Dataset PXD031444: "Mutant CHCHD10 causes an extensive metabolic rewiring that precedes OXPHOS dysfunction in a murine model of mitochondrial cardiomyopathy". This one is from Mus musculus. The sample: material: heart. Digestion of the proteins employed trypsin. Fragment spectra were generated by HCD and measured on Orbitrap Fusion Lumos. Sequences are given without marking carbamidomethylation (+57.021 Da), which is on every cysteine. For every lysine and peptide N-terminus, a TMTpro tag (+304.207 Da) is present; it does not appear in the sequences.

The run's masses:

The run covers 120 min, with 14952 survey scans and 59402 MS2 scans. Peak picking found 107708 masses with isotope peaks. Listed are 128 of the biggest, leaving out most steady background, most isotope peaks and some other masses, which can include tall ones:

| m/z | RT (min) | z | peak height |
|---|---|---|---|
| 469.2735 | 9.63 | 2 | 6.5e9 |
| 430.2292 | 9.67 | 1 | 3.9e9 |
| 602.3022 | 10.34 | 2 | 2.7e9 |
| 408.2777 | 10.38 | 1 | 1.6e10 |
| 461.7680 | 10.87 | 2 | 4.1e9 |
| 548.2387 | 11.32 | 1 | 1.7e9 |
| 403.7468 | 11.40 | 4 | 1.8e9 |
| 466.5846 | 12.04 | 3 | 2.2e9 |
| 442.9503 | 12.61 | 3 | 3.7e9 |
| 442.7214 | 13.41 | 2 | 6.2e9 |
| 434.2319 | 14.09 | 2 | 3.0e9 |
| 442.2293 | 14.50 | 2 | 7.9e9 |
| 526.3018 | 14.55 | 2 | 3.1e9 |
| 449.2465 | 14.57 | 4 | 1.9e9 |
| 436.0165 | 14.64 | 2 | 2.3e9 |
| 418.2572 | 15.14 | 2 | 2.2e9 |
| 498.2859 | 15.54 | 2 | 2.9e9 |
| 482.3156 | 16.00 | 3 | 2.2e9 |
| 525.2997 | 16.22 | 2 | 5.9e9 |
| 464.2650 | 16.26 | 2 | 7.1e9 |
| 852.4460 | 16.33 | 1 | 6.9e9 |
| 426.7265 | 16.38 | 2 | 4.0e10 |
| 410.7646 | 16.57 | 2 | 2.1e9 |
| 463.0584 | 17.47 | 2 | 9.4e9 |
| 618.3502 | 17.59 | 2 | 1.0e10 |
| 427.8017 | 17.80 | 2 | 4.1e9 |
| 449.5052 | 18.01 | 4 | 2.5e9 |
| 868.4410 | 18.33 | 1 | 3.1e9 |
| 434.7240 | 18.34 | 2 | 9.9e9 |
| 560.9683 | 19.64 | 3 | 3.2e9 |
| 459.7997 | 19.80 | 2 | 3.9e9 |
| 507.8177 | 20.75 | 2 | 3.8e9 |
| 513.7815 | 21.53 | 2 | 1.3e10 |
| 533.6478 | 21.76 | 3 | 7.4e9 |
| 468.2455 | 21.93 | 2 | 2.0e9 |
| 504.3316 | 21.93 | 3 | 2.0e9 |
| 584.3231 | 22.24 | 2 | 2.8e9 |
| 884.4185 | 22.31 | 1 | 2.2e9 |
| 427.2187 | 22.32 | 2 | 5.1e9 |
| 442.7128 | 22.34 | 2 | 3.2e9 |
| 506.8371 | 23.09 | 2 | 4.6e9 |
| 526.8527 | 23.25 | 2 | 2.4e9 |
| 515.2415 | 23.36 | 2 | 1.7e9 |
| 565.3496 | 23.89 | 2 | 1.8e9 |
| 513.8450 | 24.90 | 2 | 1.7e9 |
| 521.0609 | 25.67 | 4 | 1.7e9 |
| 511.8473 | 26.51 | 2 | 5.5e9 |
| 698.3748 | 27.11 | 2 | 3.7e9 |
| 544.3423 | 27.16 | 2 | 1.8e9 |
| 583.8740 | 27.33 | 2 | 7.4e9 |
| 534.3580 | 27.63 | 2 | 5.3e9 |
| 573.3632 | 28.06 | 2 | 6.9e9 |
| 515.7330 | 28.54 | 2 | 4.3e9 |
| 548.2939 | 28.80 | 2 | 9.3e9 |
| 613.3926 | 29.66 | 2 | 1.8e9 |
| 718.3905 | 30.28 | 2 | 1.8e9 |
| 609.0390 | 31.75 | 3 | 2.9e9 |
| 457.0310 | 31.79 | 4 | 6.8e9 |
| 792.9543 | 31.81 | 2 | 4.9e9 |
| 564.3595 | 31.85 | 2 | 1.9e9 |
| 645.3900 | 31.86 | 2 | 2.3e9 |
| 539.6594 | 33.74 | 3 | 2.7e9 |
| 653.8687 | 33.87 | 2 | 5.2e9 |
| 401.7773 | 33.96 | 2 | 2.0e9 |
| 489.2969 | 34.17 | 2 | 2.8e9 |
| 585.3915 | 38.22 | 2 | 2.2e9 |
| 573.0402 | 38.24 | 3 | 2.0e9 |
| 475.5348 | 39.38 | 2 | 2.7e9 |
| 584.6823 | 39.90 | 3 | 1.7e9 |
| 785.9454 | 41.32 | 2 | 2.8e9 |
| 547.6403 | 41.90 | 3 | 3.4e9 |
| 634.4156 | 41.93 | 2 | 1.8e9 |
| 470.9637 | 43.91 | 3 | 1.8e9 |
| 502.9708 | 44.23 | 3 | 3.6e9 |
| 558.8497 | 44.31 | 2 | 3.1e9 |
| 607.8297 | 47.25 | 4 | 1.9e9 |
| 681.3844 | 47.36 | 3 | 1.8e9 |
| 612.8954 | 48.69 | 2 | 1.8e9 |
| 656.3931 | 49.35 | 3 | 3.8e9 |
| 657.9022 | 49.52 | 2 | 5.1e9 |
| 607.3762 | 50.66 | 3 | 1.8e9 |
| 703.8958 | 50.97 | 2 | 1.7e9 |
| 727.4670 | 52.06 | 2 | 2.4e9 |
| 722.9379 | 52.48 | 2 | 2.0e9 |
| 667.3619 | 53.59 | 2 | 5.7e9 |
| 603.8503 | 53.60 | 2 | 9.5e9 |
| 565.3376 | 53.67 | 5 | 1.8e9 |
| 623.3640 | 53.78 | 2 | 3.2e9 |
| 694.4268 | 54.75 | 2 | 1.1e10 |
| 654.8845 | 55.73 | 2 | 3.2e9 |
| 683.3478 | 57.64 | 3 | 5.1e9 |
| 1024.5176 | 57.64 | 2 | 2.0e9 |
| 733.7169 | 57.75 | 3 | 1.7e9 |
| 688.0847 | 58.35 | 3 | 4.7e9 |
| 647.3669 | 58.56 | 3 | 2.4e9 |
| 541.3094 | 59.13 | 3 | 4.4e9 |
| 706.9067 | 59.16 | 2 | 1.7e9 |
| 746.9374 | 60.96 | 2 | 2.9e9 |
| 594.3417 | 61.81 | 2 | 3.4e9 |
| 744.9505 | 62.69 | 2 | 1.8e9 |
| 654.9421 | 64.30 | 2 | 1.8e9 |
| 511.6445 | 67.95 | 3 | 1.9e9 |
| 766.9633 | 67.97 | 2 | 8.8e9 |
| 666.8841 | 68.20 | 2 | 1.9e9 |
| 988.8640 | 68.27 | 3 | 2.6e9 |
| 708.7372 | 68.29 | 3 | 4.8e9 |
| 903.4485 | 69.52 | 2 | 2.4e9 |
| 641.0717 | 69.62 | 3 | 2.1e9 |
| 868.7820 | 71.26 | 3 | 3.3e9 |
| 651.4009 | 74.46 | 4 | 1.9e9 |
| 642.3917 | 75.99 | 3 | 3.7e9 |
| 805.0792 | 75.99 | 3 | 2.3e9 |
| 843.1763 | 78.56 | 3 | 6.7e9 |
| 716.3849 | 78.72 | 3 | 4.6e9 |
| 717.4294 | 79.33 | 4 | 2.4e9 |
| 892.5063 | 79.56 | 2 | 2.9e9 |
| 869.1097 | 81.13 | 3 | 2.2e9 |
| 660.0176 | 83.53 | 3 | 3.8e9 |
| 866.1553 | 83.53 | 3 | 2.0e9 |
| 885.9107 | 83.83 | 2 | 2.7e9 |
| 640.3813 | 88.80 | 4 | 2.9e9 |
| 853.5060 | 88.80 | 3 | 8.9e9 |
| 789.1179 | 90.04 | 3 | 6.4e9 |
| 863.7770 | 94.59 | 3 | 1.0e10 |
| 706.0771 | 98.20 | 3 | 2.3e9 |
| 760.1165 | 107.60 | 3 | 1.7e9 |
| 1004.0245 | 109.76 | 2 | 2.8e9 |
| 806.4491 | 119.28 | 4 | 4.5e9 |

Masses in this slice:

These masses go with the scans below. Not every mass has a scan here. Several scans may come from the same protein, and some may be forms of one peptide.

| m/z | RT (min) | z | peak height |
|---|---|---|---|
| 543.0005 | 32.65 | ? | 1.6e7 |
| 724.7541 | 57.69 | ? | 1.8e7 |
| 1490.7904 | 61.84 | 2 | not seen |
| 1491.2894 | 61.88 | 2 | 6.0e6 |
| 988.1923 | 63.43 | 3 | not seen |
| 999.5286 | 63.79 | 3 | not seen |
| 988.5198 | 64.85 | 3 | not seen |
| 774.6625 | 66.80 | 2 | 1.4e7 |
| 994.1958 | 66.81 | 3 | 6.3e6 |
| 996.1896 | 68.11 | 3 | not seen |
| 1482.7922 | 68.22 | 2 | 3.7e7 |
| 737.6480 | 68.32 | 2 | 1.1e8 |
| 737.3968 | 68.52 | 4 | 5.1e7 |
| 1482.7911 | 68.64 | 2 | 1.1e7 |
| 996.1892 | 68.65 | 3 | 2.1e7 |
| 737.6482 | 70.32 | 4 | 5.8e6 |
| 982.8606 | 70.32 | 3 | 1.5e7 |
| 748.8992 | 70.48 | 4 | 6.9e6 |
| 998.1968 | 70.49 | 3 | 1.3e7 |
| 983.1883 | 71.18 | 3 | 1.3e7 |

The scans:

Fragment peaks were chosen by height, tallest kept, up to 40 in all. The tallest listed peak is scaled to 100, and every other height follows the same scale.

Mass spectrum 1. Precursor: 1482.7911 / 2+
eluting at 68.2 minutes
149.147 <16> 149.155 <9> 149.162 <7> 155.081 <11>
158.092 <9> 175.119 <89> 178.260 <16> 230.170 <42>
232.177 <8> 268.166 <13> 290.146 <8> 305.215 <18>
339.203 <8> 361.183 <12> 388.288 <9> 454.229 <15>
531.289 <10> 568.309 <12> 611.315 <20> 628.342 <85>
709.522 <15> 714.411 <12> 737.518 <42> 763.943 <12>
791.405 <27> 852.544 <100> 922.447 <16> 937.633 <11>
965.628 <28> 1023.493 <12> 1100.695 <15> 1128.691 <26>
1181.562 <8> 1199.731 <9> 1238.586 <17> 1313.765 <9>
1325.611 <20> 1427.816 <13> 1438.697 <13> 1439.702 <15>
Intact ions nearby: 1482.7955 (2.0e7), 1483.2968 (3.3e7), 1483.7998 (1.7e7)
Top candidate: KDLYANNVLSGGTTMYPGIADR (99%)
Protein: Actin, alpha cardiac muscle 1 (Actc1, P68033) (or a close relative)
Assigned peaks: 155.08 internal PG, 158.09 y1-NH3, 175.12 y1, 268.17 internal PGI, 290.15 y2, 305.22 intact tag, 339.20 internal PGIA, 361.18 y3, 454.23 internal PGIAD, 531.29 y5, 611.32 y6-NH3, 628.34 y6, 709.52 a1, 737.52 b1, 791.41 y7, 852.54 b2, 922.45 y8, 937.63 a3, 965.63 b3, 1023.49 y9, 1100.70 a4, 1128.69 b4, 1181.56 y11, 1199.73 b5, 1238.59 y12, 1313.77 b6, 1325.61 y13, 1427.82 b7, 1438.70 y14, 1439.70 y14+i

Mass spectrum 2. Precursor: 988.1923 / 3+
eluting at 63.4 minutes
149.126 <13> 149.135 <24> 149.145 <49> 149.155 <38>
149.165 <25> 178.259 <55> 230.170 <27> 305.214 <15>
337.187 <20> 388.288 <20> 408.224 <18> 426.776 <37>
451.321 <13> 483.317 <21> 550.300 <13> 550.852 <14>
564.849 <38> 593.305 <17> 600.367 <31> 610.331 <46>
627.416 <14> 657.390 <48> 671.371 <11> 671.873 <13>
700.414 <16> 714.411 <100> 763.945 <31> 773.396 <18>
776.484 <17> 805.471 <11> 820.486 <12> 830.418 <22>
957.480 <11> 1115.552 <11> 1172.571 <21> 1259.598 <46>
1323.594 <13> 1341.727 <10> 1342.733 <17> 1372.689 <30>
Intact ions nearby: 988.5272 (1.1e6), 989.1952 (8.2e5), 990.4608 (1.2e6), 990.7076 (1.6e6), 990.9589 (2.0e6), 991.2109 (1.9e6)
Top candidate: KDLYANNVLSGGTTM(ox)YPGIAD(-h2o)R (35%)
Protein: Actin, alpha cardiac muscle 1 (Actc1, P68033) (or a close relative), if the peptide is right
Assigned peaks: 305.21 intact tag, 426.78 b2²⁺, 483.32 b3²⁺, 564.85 b4²⁺, 593.31 y6-NH3, 600.37 b5²⁺, 610.33 y6, 657.39 b6²⁺, 714.41 b7²⁺, 763.95 b8²⁺, 773.40 y7, 820.49 b9²⁺, 957.48 y9-CH4SO, 1115.55 y11-CH4SO, 1172.57 y12-CH4SO, 1259.60 y13-CH4SO, 1323.59 y13, 1372.69 y14-CH4SO

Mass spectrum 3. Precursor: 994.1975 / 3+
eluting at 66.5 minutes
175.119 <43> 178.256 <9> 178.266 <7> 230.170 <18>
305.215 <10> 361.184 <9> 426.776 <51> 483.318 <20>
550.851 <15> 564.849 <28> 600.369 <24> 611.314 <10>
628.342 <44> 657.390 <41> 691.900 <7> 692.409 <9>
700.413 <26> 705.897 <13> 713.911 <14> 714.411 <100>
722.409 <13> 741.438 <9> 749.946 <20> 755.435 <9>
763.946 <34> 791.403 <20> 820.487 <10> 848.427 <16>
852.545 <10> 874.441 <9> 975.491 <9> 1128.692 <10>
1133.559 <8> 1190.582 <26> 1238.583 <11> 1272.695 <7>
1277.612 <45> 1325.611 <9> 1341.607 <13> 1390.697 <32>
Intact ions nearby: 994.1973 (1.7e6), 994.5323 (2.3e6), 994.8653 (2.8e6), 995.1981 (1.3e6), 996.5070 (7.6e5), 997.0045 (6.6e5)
Relative to scan 1, this peptide measures about 16.00 Da heavier. Shared peaks include that scan's b2, b4, y1, y3, y6 and y7. Shifted by that mass: that scan's y13 to 1341.61.
Top candidate: KDLYANNVLSGGTTM(ox)YPGIADR (99%)
Protein: Actin, alpha cardiac muscle 1 (Actc1, P68033) (or a close relative)
Assigned peaks: 175.12 y1, 305.22 intact tag, 361.18 y3, 426.78 b2²⁺, 483.32 b3²⁺, 564.85 b4²⁺, 600.37 b5²⁺, 611.31 y6-NH3, 628.34 y6, 657.39 b6²⁺, 705.90 b7-NH3²⁺, 714.41 b7²⁺, 755.44 b8-NH3²⁺, 763.95 b8²⁺, 791.40 y7, 820.49 b9²⁺, 852.55 b2, 874.44 y8-CH4SO, 975.49 y9-CH4SO, 1128.69 b4, 1133.56 y11-CH4SO, 1190.58 y12-CH4SO, 1277.61 y13-CH4SO, 1341.61 y13, 1390.70 y14-CH4SO

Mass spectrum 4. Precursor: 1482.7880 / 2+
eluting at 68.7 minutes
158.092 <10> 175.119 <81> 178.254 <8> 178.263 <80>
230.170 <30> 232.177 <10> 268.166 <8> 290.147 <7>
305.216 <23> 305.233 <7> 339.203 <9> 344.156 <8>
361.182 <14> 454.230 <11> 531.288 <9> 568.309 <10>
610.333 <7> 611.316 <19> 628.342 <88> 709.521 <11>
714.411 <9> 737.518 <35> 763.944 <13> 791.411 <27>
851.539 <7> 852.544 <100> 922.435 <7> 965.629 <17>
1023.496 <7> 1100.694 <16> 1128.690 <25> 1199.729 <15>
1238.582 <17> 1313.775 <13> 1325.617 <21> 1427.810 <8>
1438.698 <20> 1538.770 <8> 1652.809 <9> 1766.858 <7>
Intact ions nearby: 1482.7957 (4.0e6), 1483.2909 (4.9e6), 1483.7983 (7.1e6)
Same precursor as scan 1. The peaks in common include scan 1's y5, y6, y7, y8, y9, y12, y13 and y14.
Top candidate: KDLYANNVLSGGTTMYPGIADR (99%)
Protein: Actin, alpha cardiac muscle 1 (Actc1, P68033) (or a close relative)
Assigned peaks: 158.09 y1-NH3, 175.12 y1, 268.17 internal PGI, 290.15 y2, 305.22 intact tag, 339.20 internal PGIA, 344.16 y3-NH3, 361.18 y3, 454.23 internal PGIAD, 531.29 y5, 610.33 y6-H2O, 611.32 y6-NH3, 628.34 y6, 709.52 a1, 737.52 b1, 791.41 y7, 852.54 b2, 922.44 y8, 965.63 b3, 1023.50 y9, 1100.69 a4, 1128.69 b4, 1199.73 b5, 1238.58 y12, 1313.78 b6, 1325.62 y13, 1427.81 b7, 1438.70 y14

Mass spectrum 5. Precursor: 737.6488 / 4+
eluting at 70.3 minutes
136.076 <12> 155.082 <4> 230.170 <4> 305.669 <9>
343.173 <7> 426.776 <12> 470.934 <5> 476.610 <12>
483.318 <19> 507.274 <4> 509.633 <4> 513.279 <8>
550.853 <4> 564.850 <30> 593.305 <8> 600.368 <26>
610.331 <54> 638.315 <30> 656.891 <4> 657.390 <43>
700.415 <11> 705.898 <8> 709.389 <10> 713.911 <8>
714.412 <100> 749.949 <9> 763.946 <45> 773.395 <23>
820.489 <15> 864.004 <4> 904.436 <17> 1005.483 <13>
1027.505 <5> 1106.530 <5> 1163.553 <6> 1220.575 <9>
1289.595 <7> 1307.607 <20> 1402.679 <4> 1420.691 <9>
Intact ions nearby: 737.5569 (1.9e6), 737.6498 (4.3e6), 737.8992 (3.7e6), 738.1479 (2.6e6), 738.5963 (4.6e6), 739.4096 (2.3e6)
Top candidate: unassigned

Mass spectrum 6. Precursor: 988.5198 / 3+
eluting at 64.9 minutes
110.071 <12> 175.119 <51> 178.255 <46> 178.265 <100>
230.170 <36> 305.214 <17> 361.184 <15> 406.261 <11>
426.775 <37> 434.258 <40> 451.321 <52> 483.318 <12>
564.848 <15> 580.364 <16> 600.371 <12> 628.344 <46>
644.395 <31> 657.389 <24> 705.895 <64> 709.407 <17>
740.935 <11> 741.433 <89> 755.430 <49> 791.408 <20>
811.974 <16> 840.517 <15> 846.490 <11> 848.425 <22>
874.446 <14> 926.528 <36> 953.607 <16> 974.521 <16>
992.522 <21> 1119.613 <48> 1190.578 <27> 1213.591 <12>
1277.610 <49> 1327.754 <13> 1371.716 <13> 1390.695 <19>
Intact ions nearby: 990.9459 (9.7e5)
Compared with scan 3, the neutral mass is about 17.03 Da lighter. The peaks in common include that scan's b3²⁺, b4²⁺, b5²⁺, b6²⁺, y1, y3, y6 and y7. Moved by the same mass, divided by the ion's charge: scan 3's b7²⁺ to 705.90, b8²⁺ to 755.43, b9²⁺ to 811.97.
Top candidate: KDLYANN(-nh3)VLSGGTTM(ox)YPGIADR (70%)
Protein: Actin, alpha cardiac muscle 1 (Actc1, P68033) (or a close relative), if the peptide is right
Assigned peaks: 175.12 y1, 305.21 intact tag, 361.18 y3, 426.78 b2²⁺, 483.32 b3²⁺, 564.85 b4²⁺, 600.37 b5²⁺, 628.34 y6, 657.39 b6²⁺, 705.90 b7²⁺, 755.43 b8²⁺, 791.41 y7, 811.97 b9²⁺, 846.49 b10-H2O²⁺, 874.45 y8-CH4SO, 1190.58 y12-CH4SO, 1277.61 y13-CH4SO, 1390.70 y14-CH4SO

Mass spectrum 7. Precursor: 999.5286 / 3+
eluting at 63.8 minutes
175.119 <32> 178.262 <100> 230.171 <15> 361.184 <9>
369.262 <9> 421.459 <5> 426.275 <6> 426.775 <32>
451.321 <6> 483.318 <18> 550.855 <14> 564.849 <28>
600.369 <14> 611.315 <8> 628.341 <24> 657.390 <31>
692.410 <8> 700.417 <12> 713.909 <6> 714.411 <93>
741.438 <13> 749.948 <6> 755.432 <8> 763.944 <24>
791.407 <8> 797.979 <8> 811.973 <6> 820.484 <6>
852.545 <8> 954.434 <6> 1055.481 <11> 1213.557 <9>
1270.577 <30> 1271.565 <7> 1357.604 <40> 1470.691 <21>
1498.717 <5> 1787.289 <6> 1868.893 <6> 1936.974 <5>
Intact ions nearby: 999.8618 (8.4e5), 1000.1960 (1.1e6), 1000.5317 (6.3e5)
Against scan 1, the neutral mass is about 32.00 Da heavier. Recurring here: scan 1's b2, y1, y3, y6 and y7. Moved by the same mass: that scan's y8 to 954.43, y9 to 1055.48, y11 to 1213.56, y12 to 1270.58, y13 to 1357.60.
Top candidate: KDLYANNVLSGGTTM(diox)YPGIADR (90%)
Protein: Actin, alpha cardiac muscle 1 (Actc1, P68033) (or a close relative)
Assigned peaks: 175.12 y1, 361.18 y3, 369.26 b1²⁺, 426.78 b2²⁺, 483.32 b3²⁺, 564.85 b4²⁺, 600.37 b5²⁺, 611.32 y6-NH3, 628.34 y6, 657.39 b6²⁺, 714.41 b7²⁺, 755.43 b8-NH3²⁺, 763.94 b8²⁺, 791.41 y7, 811.97 b9-NH3²⁺, 820.48 b9²⁺, 852.55 b2, 954.43 y8, 1055.48 y9, 1213.56 y11, 1270.58 y12, 1357.60 y13, 1470.69 y14, 1868.89 y18

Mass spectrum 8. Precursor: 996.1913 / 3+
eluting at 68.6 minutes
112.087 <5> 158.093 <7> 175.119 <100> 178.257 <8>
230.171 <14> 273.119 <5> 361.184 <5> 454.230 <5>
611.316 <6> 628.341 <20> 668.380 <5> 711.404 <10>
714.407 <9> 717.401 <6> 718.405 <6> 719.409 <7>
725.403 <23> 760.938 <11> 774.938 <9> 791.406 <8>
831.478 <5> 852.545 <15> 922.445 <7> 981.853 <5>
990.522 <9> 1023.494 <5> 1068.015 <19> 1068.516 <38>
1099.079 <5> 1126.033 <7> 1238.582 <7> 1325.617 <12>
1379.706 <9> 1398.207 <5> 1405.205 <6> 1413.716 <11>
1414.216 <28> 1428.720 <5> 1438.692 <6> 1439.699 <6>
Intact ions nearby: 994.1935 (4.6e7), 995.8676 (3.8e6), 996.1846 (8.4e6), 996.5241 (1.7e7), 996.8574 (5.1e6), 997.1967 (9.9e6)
Top candidate: unidentified

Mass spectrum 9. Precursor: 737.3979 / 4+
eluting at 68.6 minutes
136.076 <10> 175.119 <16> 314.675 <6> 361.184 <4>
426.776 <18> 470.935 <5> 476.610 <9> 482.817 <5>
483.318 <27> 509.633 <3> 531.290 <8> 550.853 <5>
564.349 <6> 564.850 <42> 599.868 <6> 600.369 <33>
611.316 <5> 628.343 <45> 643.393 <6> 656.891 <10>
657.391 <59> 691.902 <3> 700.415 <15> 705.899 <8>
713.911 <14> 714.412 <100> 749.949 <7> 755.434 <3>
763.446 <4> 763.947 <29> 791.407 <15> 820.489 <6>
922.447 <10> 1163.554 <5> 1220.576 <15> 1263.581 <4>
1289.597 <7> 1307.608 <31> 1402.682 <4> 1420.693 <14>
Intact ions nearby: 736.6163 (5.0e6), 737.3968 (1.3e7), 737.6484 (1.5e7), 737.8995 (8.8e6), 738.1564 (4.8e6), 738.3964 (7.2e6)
Top candidate: KDLYANNVLSGGT(-h2o)TMYPGIADR (45%); KDLYANNVLSGGTT(-h2o)MYPGIADR (45%)
Localization is not certain.
Protein: Actin, alpha cardiac muscle 1 (Actc1, P68033) (or a close relative)
Assigned peaks, taking the likeliest candidate: 136.08 immonium Y, 175.12 y1, 314.68 y6²⁺, 361.18 y3, 426.78 b2²⁺, 483.32 b3²⁺, 531.29 y5, 564.85 b4²⁺, 600.37 b5²⁺, 611.32 y6-NH3, 628.34 y6, 657.39 b6²⁺, 705.90 b7-NH3²⁺, 714.41 b7²⁺, 755.43 b8-NH3²⁺, 763.95 b8²⁺, 791.41 y7, 820.49 b9²⁺, 922.45 y8, 1163.55 y11, 1220.58 y12, 1289.60 y13-H2O, 1307.61 y13, 1402.68 y14-H2O, 1420.69 y14

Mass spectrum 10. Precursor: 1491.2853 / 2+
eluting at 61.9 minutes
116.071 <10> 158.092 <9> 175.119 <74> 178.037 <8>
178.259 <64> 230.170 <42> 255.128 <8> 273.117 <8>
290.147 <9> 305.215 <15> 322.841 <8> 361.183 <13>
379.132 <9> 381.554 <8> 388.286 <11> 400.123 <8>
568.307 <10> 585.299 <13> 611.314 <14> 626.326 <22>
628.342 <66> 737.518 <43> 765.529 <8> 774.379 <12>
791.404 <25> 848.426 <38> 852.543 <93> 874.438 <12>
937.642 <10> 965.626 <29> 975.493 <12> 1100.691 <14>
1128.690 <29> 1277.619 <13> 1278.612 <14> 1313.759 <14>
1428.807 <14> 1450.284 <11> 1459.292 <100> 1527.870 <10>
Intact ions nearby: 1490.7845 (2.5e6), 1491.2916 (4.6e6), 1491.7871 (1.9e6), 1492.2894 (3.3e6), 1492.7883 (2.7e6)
Against scan 3, the neutral mass is about 0.99 Da heavier. The peaks in common include scan 3's b2, b4, y1, y3, y6 and y7.
Top candidate: KDLYANN(deam)VLSGGTTM(ox)YPGIADR (85%); KDLYAN(deam)NVLSGGTTM(ox)YPGIADR (5%)
Protein: Actin, alpha cardiac muscle 1 (Actc1, P68033) (or a close relative)
Assigned peaks, taking the likeliest candidate: 158.09 y1-NH3, 175.12 y1, 273.12 y2-NH3, 290.15 y2, 305.22 intact tag, 361.18 y3, 611.31 y6-NH3, 628.34 y6, 737.52 b1, 774.38 y7-NH3, 791.40 y7, 852.54 b2, 874.44 y8-CH4SO, 937.64 a3, 965.63 b3, 975.49 y9-CH4SO, 1100.69 a4, 1128.69 b4, 1277.62 y13-CH4SO, 1278.61 y13-CH4SO+i, 1428.81 b7, 1459.29 p-CH4SO²⁺, 1527.87 b8

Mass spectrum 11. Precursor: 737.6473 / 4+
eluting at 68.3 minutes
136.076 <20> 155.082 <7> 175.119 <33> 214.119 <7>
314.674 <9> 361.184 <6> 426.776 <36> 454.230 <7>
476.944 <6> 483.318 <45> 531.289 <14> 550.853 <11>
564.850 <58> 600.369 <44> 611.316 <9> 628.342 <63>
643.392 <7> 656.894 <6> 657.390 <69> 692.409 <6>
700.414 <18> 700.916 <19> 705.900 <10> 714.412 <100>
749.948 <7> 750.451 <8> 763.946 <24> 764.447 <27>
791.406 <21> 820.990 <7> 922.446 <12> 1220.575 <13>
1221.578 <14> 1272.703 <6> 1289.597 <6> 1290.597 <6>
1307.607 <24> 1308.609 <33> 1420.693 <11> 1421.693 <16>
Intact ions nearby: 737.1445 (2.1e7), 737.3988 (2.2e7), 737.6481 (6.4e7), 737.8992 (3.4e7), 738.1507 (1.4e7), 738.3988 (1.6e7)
Top candidate: none found

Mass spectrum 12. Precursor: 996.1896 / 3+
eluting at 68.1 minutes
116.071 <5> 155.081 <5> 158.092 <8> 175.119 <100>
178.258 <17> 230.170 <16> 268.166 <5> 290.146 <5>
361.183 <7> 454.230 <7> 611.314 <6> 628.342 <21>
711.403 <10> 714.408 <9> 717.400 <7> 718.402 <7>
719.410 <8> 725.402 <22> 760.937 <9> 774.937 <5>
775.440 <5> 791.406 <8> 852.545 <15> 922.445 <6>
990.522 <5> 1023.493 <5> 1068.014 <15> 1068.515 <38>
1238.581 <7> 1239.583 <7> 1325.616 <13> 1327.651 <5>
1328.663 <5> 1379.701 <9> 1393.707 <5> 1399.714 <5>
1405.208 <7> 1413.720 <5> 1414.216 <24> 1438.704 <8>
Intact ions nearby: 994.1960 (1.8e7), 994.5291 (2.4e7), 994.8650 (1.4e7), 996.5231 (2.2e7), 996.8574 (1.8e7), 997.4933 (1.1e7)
Top candidate: no peptide assigned

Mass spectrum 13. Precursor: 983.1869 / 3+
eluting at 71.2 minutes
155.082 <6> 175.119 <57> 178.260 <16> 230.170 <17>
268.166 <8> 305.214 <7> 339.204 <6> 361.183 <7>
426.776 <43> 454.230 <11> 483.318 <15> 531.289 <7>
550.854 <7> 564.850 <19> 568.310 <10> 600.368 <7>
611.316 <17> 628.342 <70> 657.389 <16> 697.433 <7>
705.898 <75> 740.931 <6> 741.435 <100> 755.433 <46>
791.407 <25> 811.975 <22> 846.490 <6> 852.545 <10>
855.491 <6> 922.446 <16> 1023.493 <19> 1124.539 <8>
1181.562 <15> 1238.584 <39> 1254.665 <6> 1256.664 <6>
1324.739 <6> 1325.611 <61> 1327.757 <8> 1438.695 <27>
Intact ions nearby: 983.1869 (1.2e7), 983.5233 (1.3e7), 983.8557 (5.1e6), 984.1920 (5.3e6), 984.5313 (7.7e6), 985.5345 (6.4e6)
Relative to scan 4, this peptide measures about 17.02 Da lighter. Shared peaks include scan 4's y5, y6, y7, y8, y9, y12, y13 and y14.
Top candidate: KDLYANN(-nh3)VLSGGTTMYPGIADR (70%)
Protein: Actin, alpha cardiac muscle 1 (Actc1, P68033) (or a close relative), if the peptide is right
Assigned peaks: 155.08 internal PG, 175.12 y1, 268.17 internal PGI, 305.21 intact tag, 339.20 internal PGIA, 361.18 y3, 426.78 b2²⁺, 454.23 internal PGIAD, 483.32 b3²⁺, 531.29 y5, 564.85 b4²⁺, 600.37 b5²⁺, 611.32 y6-NH3, 628.34 y6, 657.39 b6²⁺, 705.90 b7²⁺, 755.43 b8²⁺, 791.41 y7, 811.98 b9²⁺, 846.49 b10-H2O²⁺, 852.55 b2, 855.49 b10²⁺, 922.45 y8, 1023.49 y9, 1124.54 y10, 1181.56 y11, 1238.58 y12, 1325.61 y13, 1438.70 y14

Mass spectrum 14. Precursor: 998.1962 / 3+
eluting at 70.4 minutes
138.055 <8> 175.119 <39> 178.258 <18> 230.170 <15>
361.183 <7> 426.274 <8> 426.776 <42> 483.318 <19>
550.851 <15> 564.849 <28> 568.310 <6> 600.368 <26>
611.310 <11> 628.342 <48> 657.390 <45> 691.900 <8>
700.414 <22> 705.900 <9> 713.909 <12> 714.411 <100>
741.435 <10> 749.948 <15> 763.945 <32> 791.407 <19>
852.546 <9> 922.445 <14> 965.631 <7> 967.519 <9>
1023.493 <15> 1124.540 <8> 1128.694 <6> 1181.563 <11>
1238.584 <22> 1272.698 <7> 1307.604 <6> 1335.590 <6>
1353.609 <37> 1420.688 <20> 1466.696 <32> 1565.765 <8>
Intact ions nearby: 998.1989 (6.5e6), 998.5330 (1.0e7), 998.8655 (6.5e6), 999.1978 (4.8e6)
Compared with scan 1, the neutral mass is about 28.00 Da heavier. The peaks in common include scan 1's y1, y3, y6, y7, y8, y9, y11 and y12. Shifted by that mass: scan 1's y13 to 1353.61, y14 to 1466.70.
Top candidate: KDLYANNVLS(fo)GGTTMYPGIADR (90%)
Protein: Actin, alpha cardiac muscle 1 (Actc1, P68033) (or a close relative)
Assigned peaks: 175.12 y1, 361.18 y3, 426.78 b2²⁺, 483.32 b3²⁺, 564.85 b4²⁺, 600.37 b5²⁺, 611.31 y6-NH3, 628.34 y6, 657.39 b6²⁺, 705.90 b7-NH3²⁺, 714.41 b7²⁺, 763.95 b8²⁺, 791.41 y7, 852.55 b2, 922.45 y8, 965.63 b3, 1023.49 y9, 1124.54 y10, 1128.69 b4, 1181.56 y11, 1238.58 y12, 1335.59 y13-H2O, 1353.61 y13, 1466.70 y14, 1565.77 y15

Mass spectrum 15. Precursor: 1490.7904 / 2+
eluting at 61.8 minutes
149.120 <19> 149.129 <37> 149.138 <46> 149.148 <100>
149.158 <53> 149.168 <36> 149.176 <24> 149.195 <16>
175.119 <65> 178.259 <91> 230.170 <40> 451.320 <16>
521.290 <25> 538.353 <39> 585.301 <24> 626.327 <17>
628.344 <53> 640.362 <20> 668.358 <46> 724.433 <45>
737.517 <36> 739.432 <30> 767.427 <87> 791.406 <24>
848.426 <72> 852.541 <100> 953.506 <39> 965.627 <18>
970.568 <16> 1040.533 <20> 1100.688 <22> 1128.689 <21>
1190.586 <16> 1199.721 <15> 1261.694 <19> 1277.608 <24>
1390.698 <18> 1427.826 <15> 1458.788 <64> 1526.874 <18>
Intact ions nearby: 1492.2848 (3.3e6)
Same neutral mass as scan 3, at another charge, but 5 min earlier. Shared peaks include scan 3's b2, b4, y1, y6 and y7.
Top candidate: KDLYANNVLSGGTTM(ox)YPGIADR (90%)
Protein: Actin, alpha cardiac muscle 1 (Actc1, P68033) (or a close relative)
Assigned peaks: 175.12 y1, 628.34 y6, 737.52 b1, 791.41 y7, 852.54 b2, 965.63 b3, 1128.69 b4, 1190.59 y12-CH4SO, 1199.72 b5, 1277.61 y13-CH4SO, 1390.70 y14-CH4SO, 1427.83 b7, 1458.79 p-CH4SO²⁺, 1526.87 b8

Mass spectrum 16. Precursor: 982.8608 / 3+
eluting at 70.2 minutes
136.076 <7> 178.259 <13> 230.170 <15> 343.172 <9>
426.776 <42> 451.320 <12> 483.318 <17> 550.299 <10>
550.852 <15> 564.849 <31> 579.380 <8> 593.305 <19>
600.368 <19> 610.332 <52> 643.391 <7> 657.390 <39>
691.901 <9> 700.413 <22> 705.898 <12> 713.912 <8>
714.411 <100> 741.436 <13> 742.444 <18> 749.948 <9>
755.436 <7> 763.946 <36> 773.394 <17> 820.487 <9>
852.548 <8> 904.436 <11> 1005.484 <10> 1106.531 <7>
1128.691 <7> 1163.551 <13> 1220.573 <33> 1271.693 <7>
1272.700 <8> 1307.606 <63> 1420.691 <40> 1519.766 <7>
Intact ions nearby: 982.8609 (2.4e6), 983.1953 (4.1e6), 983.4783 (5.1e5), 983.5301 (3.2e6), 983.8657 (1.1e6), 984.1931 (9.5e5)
Against scan 4, the neutral mass is about 18.00 Da lighter. Shared peaks include that scan's b2 and b4. Moved by the same mass: scan 4's y3 to 343.17, y6 to 610.33, y7 to 773.39, y8 to 904.44, y9 to 1005.48.
Top candidate: KDLYANNVLSGGTTMYPGIAD(-h2o)R (80%)
Protein: Actin, alpha cardiac muscle 1 (Actc1, P68033) (or a close relative), if the peptide is right
Assigned peaks: 136.08 immonium Y, 343.17 y3, 426.78 b2²⁺, 483.32 b3²⁺, 564.85 b4²⁺, 593.31 y6-NH3, 600.37 b5²⁺, 610.33 y6, 657.39 b6²⁺, 705.90 b7-NH3²⁺, 714.41 b7²⁺, 755.44 b8-NH3²⁺, 763.95 b8²⁺, 773.39 y7, 820.49 b9²⁺, 852.55 b2, 904.44 y8, 1005.48 y9, 1106.53 y10, 1128.69 b4, 1163.55 y11, 1220.57 y12, 1307.61 y13, 1420.69 y14, 1519.77 y15

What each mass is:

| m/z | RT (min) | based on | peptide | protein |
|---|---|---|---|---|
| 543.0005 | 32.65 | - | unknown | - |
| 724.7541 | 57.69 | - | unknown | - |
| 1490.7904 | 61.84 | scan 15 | KDLYANNVLSGGTTM(ox)YPGIADR | Actc1 (or a close relative) |
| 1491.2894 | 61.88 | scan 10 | KDLYANN(deam)VLSGGTTM(ox)YPGIADR | Actc1 (or a close relative) |
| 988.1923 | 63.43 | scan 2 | KDLYANNVLSGGTTM(ox)YPGIAD(-h2o)R (only a guess) | Actc1 (or a close relative), if the peptide is right |
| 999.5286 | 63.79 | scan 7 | KDLYANNVLSGGTTM(diox)YPGIADR | Actc1 (or a close relative) |
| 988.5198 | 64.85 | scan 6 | KDLYANN(-nh3)VLSGGTTM(ox)YPGIADR (uncertain) | Actc1 (or a close relative), if the peptide is right |
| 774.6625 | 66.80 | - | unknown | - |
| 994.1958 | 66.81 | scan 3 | KDLYANNVLSGGTTM(ox)YPGIADR | Actc1 (or a close relative) |
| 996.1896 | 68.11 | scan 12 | unknown | - |
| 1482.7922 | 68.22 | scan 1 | KDLYANNVLSGGTTMYPGIADR | Actc1 (or a close relative) |
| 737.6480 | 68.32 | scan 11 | unknown | - |
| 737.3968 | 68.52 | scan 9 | KDLYANNVLSGGT(-h2o)TMYPGIADR (site uncertain) | Actc1 (or a close relative) |
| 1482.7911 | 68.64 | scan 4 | KDLYANNVLSGGTTMYPGIADR | Actc1 (or a close relative) |
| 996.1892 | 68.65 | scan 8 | unknown | - |
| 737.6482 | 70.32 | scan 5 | unknown | - |
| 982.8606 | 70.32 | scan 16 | KDLYANNVLSGGTTMYPGIAD(-h2o)R (uncertain) | Actc1 (or a close relative), if the peptide is right |
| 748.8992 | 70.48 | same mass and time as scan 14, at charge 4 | KDLYANNVLS(fo)GGTTMYPGIADR | Actc1 (or a close relative) |
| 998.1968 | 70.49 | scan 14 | KDLYANNVLS(fo)GGTTMYPGIADR | Actc1 (or a close relative) |
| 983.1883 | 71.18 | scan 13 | KDLYANN(-nh3)VLSGGTTMYPGIADR (uncertain) | Actc1 (or a close relative), if the peptide is right |